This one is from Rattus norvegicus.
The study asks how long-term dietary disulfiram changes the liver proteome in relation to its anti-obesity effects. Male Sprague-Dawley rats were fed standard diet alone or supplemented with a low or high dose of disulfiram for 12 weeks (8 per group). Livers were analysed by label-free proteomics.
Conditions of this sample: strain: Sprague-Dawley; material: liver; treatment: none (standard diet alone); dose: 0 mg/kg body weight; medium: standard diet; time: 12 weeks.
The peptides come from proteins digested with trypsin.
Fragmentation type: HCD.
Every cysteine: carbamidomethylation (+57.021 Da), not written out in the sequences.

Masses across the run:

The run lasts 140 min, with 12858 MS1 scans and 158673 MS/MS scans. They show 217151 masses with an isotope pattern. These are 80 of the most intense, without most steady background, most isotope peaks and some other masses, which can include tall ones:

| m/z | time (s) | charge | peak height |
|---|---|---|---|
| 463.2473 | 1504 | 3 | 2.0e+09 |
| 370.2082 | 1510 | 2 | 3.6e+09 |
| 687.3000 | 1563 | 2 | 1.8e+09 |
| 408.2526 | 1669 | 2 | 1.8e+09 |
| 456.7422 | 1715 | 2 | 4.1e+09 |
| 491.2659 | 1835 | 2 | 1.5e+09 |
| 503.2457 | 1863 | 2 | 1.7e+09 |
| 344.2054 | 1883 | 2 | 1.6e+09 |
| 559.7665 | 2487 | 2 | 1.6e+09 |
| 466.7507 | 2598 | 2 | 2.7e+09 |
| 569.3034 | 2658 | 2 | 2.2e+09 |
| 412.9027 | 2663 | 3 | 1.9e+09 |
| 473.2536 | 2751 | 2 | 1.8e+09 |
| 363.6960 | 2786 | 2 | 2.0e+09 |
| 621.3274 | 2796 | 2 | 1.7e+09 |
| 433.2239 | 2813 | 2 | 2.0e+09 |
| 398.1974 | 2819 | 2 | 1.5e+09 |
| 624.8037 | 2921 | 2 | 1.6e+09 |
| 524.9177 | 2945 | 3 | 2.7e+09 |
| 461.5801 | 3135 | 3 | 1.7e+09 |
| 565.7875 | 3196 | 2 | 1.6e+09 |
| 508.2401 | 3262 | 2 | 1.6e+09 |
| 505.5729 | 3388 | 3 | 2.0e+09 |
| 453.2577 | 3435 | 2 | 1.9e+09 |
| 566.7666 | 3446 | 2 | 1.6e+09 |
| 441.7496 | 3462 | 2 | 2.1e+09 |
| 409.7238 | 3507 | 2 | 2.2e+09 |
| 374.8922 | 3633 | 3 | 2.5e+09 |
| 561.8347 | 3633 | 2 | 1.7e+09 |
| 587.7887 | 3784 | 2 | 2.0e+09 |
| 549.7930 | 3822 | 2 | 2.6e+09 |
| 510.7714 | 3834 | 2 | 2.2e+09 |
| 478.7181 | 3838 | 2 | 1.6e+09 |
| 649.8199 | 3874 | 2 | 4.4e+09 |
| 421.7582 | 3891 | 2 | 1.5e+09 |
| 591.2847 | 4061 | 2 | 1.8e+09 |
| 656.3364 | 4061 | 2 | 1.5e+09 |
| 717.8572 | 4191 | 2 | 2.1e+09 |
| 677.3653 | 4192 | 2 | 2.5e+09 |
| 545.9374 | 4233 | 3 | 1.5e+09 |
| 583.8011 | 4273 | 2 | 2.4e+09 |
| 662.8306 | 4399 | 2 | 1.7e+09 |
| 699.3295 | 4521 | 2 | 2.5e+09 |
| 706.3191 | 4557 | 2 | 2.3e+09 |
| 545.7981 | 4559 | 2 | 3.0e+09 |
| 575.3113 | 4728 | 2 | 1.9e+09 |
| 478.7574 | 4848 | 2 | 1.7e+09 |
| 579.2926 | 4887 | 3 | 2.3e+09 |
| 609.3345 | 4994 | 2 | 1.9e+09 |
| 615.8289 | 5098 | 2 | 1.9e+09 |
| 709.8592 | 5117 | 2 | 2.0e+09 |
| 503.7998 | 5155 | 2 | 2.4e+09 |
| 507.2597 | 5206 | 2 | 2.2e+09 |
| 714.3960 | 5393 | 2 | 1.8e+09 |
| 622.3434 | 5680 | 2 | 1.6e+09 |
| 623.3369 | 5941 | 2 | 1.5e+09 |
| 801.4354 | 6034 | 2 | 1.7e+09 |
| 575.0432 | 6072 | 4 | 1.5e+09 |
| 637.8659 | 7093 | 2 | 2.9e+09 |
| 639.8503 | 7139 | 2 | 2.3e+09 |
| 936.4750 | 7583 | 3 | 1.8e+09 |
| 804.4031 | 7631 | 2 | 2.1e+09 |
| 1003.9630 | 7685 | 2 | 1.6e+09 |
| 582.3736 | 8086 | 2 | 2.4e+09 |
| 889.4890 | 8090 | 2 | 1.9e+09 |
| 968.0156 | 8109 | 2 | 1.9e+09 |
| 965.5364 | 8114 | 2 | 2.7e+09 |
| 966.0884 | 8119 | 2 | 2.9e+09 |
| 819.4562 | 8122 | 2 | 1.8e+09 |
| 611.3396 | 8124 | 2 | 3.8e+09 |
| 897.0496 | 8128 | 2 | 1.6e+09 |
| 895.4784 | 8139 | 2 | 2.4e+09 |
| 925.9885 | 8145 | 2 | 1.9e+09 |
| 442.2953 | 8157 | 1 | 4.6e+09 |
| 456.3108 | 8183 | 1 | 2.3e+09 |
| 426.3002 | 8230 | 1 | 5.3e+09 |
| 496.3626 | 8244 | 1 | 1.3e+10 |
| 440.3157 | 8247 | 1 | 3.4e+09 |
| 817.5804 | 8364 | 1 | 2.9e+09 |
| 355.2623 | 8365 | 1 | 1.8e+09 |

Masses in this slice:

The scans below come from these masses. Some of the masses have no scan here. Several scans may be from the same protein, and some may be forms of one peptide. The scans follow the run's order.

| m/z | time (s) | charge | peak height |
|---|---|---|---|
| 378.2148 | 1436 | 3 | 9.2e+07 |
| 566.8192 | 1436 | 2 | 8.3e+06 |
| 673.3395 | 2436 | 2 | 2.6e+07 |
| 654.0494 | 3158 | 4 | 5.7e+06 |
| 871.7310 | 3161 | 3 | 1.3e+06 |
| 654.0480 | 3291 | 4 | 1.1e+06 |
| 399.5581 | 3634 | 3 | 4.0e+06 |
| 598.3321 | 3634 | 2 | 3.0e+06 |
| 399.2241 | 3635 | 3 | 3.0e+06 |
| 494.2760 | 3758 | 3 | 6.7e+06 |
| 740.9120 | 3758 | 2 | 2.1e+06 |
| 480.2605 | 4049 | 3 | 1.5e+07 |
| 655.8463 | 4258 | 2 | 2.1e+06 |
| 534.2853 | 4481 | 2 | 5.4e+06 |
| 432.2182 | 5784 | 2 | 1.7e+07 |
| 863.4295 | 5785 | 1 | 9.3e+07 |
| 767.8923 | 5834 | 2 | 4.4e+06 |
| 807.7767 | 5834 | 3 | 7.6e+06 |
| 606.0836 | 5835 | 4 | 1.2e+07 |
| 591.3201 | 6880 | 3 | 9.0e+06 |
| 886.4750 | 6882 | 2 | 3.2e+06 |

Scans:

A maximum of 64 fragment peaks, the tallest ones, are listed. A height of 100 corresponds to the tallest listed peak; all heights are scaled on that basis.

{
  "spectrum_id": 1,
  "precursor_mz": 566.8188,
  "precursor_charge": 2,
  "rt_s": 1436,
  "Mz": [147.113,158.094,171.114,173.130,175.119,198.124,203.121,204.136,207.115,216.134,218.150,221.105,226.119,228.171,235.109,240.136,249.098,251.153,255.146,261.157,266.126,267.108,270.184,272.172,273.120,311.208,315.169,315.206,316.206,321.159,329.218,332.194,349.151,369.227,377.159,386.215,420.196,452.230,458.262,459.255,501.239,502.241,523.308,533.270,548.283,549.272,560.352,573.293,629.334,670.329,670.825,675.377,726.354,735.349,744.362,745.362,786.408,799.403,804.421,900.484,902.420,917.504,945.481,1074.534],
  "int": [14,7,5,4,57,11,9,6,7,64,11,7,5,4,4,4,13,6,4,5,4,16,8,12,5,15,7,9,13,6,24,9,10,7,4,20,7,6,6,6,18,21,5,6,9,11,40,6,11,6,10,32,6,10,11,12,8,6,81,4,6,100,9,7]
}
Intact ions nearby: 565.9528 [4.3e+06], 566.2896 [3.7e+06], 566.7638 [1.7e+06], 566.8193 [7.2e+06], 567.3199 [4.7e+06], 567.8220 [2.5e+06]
Assigned peaks: y1 at 175.119, y5 at 560.352, y6 at 675.377, y7 at 804.421, y8 at 917.504, y8(2+) at 459.255, y9(2+) at 523.308, b2 at 216.134, b3 at 329.218, b4 at 458.262, b5 at 573.293, y1-NH3 at 158.094, y7-H2O at 786.408, y8-NH3 at 900.484, b2-H2O at 198.124, b3-H2O at 311.208
Ranking:
1) SKIEDGTVKR - 0.99
Probable second peptide in the scan: VKEHQESLDKDNPR, 3+, precursor 565.62. Ions: b2 at 228.171, y2 at 272.172, y3 at 386.215, y4 at 501.239, y5 at 629.334, y6 at 744.362

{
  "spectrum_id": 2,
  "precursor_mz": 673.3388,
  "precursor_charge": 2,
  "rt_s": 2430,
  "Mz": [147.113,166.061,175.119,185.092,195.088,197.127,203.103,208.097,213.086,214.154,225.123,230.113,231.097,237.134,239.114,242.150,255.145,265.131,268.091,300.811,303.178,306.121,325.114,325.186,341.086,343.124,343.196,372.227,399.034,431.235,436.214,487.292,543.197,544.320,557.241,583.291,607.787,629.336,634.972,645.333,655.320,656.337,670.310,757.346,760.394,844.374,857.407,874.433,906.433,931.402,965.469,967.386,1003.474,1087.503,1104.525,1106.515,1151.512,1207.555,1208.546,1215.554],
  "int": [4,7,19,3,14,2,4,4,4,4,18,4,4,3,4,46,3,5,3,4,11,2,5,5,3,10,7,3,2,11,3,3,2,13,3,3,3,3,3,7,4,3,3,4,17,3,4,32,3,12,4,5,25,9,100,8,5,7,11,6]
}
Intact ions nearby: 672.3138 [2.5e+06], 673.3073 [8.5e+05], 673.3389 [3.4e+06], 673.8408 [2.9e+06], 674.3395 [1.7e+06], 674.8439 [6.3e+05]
Assigned peaks: y1 at 175.119, y2 at 303.178, y3 at 431.235, y4 at 544.320, y6 at 760.394, y7 at 874.433, y8 at 1003.474, y9 at 1104.525, b2 at 242.150, b3 at 343.196, y5-NH3 at 656.337, y7-NH3 at 857.407, y9-NH3 at 1087.503, y10-NH3 at 1215.554, y10-H2O(2+) at 607.787, b2-NH3 at 225.123, b3-H2O at 325.186, a2 at 214.154, int TE-CO at 203.103, int TE-H2O at 213.086, int QT at 230.113, int TE at 231.097
Ranking:
1) LQTENSELQQR - 0.99

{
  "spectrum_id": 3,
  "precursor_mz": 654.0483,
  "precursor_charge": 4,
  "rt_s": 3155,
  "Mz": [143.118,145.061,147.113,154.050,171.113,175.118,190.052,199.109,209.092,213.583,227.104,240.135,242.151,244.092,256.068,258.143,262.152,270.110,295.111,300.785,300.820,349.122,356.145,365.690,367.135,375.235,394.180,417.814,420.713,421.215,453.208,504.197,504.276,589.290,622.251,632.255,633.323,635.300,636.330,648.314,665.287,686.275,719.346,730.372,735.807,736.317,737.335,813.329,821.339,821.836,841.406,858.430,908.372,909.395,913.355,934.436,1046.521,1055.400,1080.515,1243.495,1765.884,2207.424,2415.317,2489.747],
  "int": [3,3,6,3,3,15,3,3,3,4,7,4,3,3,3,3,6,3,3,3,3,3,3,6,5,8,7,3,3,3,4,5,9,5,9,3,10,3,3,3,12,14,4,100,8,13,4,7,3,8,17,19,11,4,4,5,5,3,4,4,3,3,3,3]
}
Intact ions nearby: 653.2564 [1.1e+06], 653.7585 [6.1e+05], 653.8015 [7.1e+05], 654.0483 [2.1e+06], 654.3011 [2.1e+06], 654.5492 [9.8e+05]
Assigned peaks: y1 at 175.118, y2 at 262.152, y3 at 375.235, y4 at 504.276, y5 at 633.323, y6 at 730.372, y6(2+) at 365.690, y7 at 858.430, b3 at 367.135, b4 at 504.197, b5 at 632.255, b8 at 913.355, b12 at 1243.495, b12(2+) at 622.251, b13(2+) at 686.275, b14(2+) at 735.807, b16(2+) at 821.836, y7-NH3 at 841.406, y7-H2O(2+) at 420.713, b3-H2O at 349.122, b4-NH3(2+) at 244.092, b16-NH3(2+) at 813.329, int GI-CO at 143.118, int GS at 145.061, int GI at 171.113, int PE-CO at 199.109, int PE-H2O at 209.092, int PE at 227.104, int IQ at 242.151, int PEE at 356.145, y7-H2O(2+) isotope at 421.215
Ranking:
1) DNHHQGSHSDGAQVN[Deamidated]GIQPEEISR - 0.85

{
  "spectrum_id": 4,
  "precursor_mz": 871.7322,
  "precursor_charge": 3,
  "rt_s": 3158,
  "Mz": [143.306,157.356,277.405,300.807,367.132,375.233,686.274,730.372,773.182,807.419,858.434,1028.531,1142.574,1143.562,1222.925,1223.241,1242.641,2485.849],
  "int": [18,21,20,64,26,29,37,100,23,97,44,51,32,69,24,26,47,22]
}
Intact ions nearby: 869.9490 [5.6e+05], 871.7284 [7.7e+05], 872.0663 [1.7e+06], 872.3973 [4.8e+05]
Same neutral mass as scan 3, in a different charge state and at about the same time. Recurring here: scan 3's b3, b13(2+), y3, y6 and y7.
Assigned peaks: y3 at 375.233, y6 at 730.372, y7 at 858.434, y9 at 1028.531, y10 at 1143.562, y11 at 1242.641, b3 at 367.132, b13(2+) at 686.274
Ranking:
1) DNHHQGSHSDGAQVN[Deamidated]GIQPEEISR - 0.70
2) DNHHQGSHSDGAQVNGIQPEEISR selected as M+1 - 0.20

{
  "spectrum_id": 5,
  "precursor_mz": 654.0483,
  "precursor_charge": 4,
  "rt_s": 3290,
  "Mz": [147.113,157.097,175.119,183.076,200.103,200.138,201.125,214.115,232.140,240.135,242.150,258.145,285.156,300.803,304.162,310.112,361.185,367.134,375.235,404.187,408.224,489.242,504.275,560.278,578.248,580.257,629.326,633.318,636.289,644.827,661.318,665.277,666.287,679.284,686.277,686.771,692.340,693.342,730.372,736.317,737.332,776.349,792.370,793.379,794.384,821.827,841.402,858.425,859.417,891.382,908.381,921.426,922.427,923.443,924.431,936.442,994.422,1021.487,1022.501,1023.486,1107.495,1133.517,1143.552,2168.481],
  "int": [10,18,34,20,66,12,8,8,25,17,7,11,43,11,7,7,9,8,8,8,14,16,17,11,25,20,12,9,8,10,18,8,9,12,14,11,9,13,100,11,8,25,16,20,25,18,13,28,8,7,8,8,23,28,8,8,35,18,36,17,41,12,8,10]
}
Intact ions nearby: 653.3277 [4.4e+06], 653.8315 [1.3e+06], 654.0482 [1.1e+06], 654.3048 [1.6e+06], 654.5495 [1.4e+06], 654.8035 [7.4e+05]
Same precursor as scan 3, but 2 min later. Recurring here: scan 3's b13(2+), b16(2+), y1, y3, y4, y5, y6 and y7.
Assigned peaks: y1 at 175.119, y3 at 375.235, y4 at 504.275, y5 at 633.318, y6 at 730.372, y7 at 858.425, y10 at 1143.552, y19(3+) at 661.318, b3 at 367.134, b13(2+) at 686.277, b16(2+) at 821.827, y7-NH3 at 841.402
Ranking:
1) DNHHQGSHSDGAQVN[Deamidated]GIQPEEISR - 0.85

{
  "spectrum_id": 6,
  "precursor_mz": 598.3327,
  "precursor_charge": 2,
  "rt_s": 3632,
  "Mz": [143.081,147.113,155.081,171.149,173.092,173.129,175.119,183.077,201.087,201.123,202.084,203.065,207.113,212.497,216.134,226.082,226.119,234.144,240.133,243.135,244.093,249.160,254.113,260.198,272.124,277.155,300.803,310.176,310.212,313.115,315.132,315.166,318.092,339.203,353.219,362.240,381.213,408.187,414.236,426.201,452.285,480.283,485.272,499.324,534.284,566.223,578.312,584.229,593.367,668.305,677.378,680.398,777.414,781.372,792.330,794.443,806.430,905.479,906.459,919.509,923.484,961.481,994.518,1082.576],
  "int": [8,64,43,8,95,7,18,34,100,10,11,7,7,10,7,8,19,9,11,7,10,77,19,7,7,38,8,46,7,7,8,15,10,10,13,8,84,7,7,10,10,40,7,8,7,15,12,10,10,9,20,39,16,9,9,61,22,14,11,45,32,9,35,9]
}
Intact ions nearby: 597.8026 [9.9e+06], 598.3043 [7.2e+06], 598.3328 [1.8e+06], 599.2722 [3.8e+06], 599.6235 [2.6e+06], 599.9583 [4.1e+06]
Assigned peaks: y1 at 147.113, y3 at 362.240, y5 at 578.312, y6 at 677.378, y7 at 806.430, y8 at 919.509, y9 at 1082.576, b2 at 277.155, a2 at 249.160
Ranking:
1) LYLEVTDSKK - 0.98

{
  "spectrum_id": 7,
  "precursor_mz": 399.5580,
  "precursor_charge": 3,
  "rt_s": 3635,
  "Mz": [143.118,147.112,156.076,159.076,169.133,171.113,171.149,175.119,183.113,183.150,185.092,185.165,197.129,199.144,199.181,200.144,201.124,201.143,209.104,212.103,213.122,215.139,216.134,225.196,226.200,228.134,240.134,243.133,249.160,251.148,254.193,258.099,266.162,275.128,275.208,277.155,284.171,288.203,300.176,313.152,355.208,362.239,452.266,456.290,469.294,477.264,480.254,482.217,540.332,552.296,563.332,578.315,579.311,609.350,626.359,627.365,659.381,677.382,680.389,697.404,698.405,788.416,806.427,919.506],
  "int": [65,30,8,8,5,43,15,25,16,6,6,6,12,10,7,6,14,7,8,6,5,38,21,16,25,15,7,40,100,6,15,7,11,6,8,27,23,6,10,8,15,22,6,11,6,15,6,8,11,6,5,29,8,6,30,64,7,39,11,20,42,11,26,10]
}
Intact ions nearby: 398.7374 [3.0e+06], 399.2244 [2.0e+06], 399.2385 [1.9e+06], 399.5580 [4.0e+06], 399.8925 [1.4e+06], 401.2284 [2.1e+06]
Assigned peaks: y1 at 147.112, y2 at 275.208, y3 at 362.239, y4 at 477.264, y5 at 578.315, y6 at 677.382, y7 at 806.427, y8 at 919.506, b2 at 277.155, y6-H2O at 659.381, y7-H2O at 788.416, a2 at 249.160
Ranking:
1) LYLEVTDSKK selected as M+1 - 0.99

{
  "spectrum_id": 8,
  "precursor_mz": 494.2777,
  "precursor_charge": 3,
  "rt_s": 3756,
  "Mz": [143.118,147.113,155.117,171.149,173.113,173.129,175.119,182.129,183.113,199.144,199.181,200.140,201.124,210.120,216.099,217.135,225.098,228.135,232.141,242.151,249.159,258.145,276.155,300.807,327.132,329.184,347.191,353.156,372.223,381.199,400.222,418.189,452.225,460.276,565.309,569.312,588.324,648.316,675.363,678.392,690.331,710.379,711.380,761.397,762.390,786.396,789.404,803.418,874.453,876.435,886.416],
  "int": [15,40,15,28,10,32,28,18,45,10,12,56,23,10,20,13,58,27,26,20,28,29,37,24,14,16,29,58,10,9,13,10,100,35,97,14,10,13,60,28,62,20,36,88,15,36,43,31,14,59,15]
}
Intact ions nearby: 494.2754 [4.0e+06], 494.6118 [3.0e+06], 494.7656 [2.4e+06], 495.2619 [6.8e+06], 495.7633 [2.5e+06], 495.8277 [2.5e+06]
Assigned peaks: y1 at 147.113, y2 at 276.155, y3 at 347.191, y4 at 460.276, y6 at 675.363, y7 at 803.418, b2 at 225.098, b3 at 353.156, b4 at 452.225, b5 at 565.309, b6 at 678.392, y2-H2O at 258.145, y3-H2O at 329.184, y7-NH3 at 786.396, int QV-CO at 200.140, int QS at 216.099, int QV at 228.135, int LQ at 242.151
Ranking:
1) SHQVLLQSQLAEK - 0.99

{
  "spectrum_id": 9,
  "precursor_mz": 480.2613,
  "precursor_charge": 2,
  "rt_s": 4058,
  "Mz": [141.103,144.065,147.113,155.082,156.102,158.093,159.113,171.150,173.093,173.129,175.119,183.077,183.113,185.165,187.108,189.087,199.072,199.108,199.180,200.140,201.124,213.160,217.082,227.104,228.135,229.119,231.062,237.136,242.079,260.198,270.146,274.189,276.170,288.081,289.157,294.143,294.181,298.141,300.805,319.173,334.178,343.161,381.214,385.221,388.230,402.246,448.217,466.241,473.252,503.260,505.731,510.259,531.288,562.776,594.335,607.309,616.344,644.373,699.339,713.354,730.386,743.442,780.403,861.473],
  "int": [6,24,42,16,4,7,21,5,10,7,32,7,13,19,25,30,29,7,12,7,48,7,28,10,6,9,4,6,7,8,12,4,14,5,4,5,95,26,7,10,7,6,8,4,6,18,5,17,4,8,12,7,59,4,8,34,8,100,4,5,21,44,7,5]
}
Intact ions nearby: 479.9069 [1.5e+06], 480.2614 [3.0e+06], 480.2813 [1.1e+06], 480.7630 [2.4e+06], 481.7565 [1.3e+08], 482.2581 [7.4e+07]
Assigned peaks: y1 at 175.119, y3 at 402.246, y4 at 531.288, y5 at 644.373, y6 at 743.442, b2 at 217.082, y1-NH3 at 158.093, y3-NH3 at 385.221, b2-H2O at 199.072, b3-H2O at 298.141, a2 at 189.087
Ranking:
1) DTVIENLR - 0.99

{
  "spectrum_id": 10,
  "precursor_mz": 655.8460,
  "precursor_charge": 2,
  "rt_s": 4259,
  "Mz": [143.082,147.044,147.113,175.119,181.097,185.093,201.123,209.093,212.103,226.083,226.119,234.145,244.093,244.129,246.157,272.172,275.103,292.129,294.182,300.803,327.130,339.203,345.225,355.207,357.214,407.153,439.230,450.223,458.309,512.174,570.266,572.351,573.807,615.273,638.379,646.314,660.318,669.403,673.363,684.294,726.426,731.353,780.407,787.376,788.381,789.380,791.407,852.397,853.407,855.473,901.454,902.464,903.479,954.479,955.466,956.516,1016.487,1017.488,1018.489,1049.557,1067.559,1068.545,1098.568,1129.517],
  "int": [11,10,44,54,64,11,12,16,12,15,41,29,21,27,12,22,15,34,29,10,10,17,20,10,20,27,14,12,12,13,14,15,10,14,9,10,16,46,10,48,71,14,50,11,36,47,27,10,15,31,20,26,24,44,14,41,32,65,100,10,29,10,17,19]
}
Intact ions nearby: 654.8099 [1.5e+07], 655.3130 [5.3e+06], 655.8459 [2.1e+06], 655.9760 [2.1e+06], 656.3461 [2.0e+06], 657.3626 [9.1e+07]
Assigned peaks: y1 at 147.113, y2 at 234.145, y4 at 450.223, y7 at 791.407, y8 at 954.479, y9 at 1067.559, b2 at 244.129, b3 at 357.214, y6-H2O at 660.318, y9-H2O at 1049.557, b2-H2O at 226.119, b3-H2O at 339.203
Ranking:
1) DKLYLEVTDSK - 0.99

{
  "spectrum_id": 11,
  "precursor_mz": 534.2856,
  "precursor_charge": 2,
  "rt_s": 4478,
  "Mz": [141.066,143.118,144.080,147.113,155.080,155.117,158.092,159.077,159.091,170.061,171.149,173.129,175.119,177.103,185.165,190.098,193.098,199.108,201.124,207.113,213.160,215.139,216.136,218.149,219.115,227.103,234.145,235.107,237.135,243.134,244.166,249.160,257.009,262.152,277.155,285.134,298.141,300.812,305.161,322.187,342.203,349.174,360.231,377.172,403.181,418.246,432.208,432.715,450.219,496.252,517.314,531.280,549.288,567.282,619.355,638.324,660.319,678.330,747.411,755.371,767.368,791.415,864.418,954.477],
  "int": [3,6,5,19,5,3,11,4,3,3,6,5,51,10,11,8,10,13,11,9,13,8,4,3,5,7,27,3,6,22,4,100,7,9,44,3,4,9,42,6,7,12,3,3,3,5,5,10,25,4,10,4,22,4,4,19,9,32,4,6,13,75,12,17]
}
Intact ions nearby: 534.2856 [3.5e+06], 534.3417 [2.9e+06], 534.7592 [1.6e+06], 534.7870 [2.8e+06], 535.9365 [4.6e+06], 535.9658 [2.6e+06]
Against scan 6, this peptide measures about 128.09 Da lighter. Shared peaks include scan 6's b2 and y1. Moved by the same mass: that scan's y3 to 234.145 (y2 here), y5 to 450.219 (y4 here), y6 to 549.288 (y5 here), y7 to 678.330 (y6 here), y8 to 791.415 (y7 here).
Assigned peaks: y1 at 147.113, y2 at 234.145, y3 at 349.174, y4 at 450.219, y5 at 549.288, y6 at 678.330, y7 at 791.415, y8 at 954.477, b2 at 277.155, y2-H2O at 216.136, y4-H2O at 432.208, y5-H2O at 531.280, y6-H2O at 660.319, a2 at 249.160, int VT-CO at 173.129, int VT at 201.124, int LE-CO at 215.139, int LE at 243.134, int LEV at 342.203, int VTDS at 403.181
Ranking:
1) LYLEVTDSK - 0.99

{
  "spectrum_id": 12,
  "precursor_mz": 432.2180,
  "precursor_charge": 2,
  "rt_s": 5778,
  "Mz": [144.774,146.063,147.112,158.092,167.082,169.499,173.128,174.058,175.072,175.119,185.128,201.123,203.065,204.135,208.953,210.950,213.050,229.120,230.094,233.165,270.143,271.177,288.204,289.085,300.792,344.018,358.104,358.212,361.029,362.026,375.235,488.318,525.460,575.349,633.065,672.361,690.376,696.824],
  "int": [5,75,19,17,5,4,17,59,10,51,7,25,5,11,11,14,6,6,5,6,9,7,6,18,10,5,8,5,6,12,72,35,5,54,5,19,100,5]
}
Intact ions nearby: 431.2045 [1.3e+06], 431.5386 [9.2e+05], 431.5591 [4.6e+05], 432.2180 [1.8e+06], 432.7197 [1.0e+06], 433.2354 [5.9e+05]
Assigned peaks: y1 at 175.119, y2 at 288.204, y3 at 375.235, y4 at 488.318, y5 at 575.349, y6 at 690.376, b1 at 174.058, b2 at 289.085, y1-NH3 at 158.092, y2-NH3 at 271.177, y3-NH3 at 358.212, y6-H2O at 672.361, b3-H2O at 358.104, a1 at 146.063, int SI-CO at 173.128, int DS-CO at 175.072, int SI at 201.123, int DS at 203.065
Ranking:
1) [Acetyl]-MDSISLR - 0.99

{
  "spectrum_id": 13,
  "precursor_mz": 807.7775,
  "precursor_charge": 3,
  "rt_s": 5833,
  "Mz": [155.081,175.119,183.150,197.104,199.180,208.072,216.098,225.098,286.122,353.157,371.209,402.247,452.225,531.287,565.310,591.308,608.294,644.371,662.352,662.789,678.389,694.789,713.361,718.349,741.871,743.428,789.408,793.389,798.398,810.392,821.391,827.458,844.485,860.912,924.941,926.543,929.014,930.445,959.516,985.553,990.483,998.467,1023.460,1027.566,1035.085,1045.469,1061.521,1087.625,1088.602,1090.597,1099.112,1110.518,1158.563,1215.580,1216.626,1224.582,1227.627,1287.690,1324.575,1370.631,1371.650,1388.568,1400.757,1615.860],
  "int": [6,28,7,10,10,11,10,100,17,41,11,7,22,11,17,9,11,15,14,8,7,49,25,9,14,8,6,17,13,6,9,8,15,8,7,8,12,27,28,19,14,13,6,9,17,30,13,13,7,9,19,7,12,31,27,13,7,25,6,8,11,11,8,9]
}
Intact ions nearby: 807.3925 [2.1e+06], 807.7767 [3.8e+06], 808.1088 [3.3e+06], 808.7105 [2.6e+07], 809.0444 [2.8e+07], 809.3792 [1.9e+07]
Against scan 8, the neutral mass is about 940.50 Da heavier. The peaks in common include that scan's b2, b3, b4, b5 and b6. Shifted by that mass: scan 8's y1 to 1087.625 (y9 here), y3 to 1287.690 (y11 here), y4 to 1400.757 (y12 here), y6 to 1615.860 (y14 here).
Assigned peaks: y1 at 175.119, y3 at 402.247, y4 at 531.287, y5 at 644.371, y7 at 844.485, y8 at 959.516, y9 at 1087.625, y11 at 1287.690, y12 at 1400.757, y14 at 1615.860, y16(2+) at 929.014, y17(2+) at 985.553, y18(2+) at 1035.085, y19(2+) at 1099.112, b2 at 225.098, b3 at 353.157, b4 at 452.225, b5 at 565.310, b6 at 678.389, b14(2+) at 789.408, y7-NH3 at 827.458, y19-NH3(2+) at 1090.597, a2 at 197.104
Ranking:
1) SHQVLLQSQLAEKDTVIENLR - 0.99
Probable second peptide in the scan: AGSNVM[Oxidation]QTFTFYASEDKLENR, 3+, precursor 808.71. Ions: b3 at 216.098, y8 at 990.483, y9 at 1061.521, y10 at 1224.582, y11 at 1371.650

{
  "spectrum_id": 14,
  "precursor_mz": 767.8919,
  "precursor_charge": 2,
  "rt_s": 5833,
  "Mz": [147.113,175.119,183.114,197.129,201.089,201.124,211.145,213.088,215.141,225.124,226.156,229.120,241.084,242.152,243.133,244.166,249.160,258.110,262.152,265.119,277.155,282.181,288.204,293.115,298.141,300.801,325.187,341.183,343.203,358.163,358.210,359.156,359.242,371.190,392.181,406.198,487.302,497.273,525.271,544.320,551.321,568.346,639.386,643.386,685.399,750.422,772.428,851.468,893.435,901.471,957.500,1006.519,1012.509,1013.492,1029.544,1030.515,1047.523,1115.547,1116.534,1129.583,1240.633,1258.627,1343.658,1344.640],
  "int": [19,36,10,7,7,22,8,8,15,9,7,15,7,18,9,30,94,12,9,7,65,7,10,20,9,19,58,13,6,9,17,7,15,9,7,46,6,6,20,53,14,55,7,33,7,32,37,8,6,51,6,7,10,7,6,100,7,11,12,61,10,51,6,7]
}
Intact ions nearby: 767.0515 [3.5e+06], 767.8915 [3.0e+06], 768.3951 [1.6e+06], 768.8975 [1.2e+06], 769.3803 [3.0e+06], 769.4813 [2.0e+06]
Assigned peaks: y1 at 175.119, y2 at 288.204, y3 at 359.242, y4 at 487.302, y5 at 544.320, y6 at 643.386, y7 at 772.428, y8 at 901.471, y9 at 1030.515, y10 at 1129.583, y11 at 1258.627, b2 at 277.155, b3 at 406.198, y9-H2O at 1012.509, y9-NH3 at 1013.492, a2 at 249.160, int EV-CO at 201.124, int EV at 229.120, int YE-CO at 265.119, int YE at 293.115, int EVE at 358.163, int YEV at 392.181
Ranking:
1) LYEVEEEVGQAIR - 0.99

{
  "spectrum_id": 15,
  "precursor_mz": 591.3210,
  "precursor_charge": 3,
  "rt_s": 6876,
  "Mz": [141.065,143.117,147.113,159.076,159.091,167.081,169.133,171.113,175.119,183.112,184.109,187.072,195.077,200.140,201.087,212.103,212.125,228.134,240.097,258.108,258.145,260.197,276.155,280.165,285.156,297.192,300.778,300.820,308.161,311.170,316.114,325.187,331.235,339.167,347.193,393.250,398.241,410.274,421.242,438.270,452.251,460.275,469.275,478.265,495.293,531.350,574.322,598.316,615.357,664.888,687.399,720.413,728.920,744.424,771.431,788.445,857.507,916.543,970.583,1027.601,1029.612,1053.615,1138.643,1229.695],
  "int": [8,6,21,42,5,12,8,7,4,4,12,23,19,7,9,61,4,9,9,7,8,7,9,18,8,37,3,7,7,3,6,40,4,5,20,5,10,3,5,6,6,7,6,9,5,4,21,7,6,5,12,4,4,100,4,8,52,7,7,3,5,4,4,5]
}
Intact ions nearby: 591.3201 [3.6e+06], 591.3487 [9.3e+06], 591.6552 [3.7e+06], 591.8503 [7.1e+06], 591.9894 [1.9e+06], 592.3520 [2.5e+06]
Assigned peaks: y1 at 147.113, y2 at 260.197, y3 at 331.235, y5 at 531.350, y7 at 788.445, y8 at 916.543, y9 at 1029.612, y11 at 1229.695, y11(2+) at 615.357, y12(2+) at 664.888, y13(2+) at 728.920, b2 at 187.072, b3 at 316.114, y7-NH3 at 771.431, y13-NH3(2+) at 720.413, a2 at 159.076
Ranking:
1) DAEQVAELKQELSALK - 0.99

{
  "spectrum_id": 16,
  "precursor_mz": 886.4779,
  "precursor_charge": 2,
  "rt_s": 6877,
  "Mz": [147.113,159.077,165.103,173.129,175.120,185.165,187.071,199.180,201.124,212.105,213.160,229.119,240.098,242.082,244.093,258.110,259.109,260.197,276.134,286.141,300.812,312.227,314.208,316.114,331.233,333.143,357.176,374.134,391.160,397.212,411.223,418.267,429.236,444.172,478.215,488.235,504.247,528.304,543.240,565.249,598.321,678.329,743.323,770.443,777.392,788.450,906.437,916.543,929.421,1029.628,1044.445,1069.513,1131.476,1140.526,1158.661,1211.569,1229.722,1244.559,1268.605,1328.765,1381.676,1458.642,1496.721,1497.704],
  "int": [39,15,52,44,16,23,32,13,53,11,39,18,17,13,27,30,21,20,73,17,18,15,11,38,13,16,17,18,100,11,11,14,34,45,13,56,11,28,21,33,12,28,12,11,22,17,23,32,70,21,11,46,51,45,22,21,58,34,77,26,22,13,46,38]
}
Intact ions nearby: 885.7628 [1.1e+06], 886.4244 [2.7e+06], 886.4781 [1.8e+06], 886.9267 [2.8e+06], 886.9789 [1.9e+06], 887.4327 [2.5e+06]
The same neutral mass as scan 15, at another charge and at about the same time. The peaks in common include that scan's b3, y1, y2, y3, y7, y8, y9 and y11.
Assigned peaks: y1 at 147.113, y2 at 260.197, y3 at 331.233, y4 at 418.267, y7 at 788.450, y8 at 916.543, y9 at 1029.628, y10 at 1158.661, y11 at 1229.722, y12 at 1328.765, b2 at 187.071, b3 at 316.114, b4 at 444.172, b5 at 543.240, b7 at 743.323, y3-NH3 at 314.208, y7-H2O at 770.443, a2 at 159.077, int EQV at 357.176
Ranking:
1) DAEQVAELKQELSALK - 0.99
Probable second peptide in the scan: FQDLGAAYEVLSDSEK, 2+, precursor 886.42. Ions: b2 at 276.134, b3 at 391.160, y4 at 478.215, b4 at 504.247, y5 at 565.249, y6 at 678.329, y8 at 906.437, y11 at 1211.569, y12 at 1268.605, y13 at 1381.676

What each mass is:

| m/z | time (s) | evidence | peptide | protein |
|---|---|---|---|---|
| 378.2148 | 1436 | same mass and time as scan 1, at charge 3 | SKIEDGTVKR | Akr1c9 (or a close relative) |
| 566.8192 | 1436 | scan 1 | SKIEDGTVKR | Akr1c9 (or a close relative) |
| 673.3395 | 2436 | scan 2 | LQTENSELQQR | Uso1 |
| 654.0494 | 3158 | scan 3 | DNHHQGSHSDGAQVN[Deamidated]GIQPEEISR | Uso1 |
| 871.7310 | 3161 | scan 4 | DNHHQGSHSDGAQVN[Deamidated]GIQPEEISR (uncertain) | Uso1 |
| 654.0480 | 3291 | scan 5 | DNHHQGSHSDGAQVN[Deamidated]GIQPEEISR | Uso1 |
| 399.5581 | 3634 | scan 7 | LYLEVTDSKK selected as M+1 | Uso1 |
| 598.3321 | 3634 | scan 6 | LYLEVTDSKK | Uso1 |
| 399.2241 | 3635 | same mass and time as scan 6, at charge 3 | LYLEVTDSKK | Uso1 |
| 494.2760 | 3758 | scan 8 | SHQVLLQSQLAEK | Uso1 |
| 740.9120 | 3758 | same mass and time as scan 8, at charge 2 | SHQVLLQSQLAEK | Uso1 |
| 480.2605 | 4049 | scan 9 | DTVIENLR | Uso1 |
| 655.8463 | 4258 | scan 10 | DKLYLEVTDSK | Uso1 |
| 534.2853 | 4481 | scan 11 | LYLEVTDSK | Uso1 |
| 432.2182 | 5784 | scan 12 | [Acetyl]-MDSISLR | Akr1c9 |
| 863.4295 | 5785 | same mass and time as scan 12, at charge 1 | [Acetyl]-MDSISLR | Akr1c9 |
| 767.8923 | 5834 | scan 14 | LYEVEEEVGQAIR | Akr1c9 |
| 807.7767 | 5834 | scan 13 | SHQVLLQSQLAEKDTVIENLR | Uso1 |
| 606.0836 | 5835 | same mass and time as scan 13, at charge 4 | SHQVLLQSQLAEKDTVIENLR | Uso1 |
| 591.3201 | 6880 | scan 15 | DAEQVAELKQELSALK | Uso1 |
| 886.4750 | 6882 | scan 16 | DAEQVAELKQELSALK | Uso1 |

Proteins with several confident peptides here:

- Scans 1, 12 and 14: 3 peptides of 3-alpha-hydroxysteroid dehydrogenase (Akr1c9, P23457). These scans cover residues 1-7 and 54-76 of its 322 residues. 1 of the peptides could also come from a close relative.
- Scans 2, 3, 4, 5, 6, 7, 8, 9, 10, 11, 13, 15 and 16: 9 peptides of General vesicular transport factor p115 (Uso1, P41542). These scans cover residues 711-734, 744-764, 783-798, 811-821 and 893-904 of its 959 residues.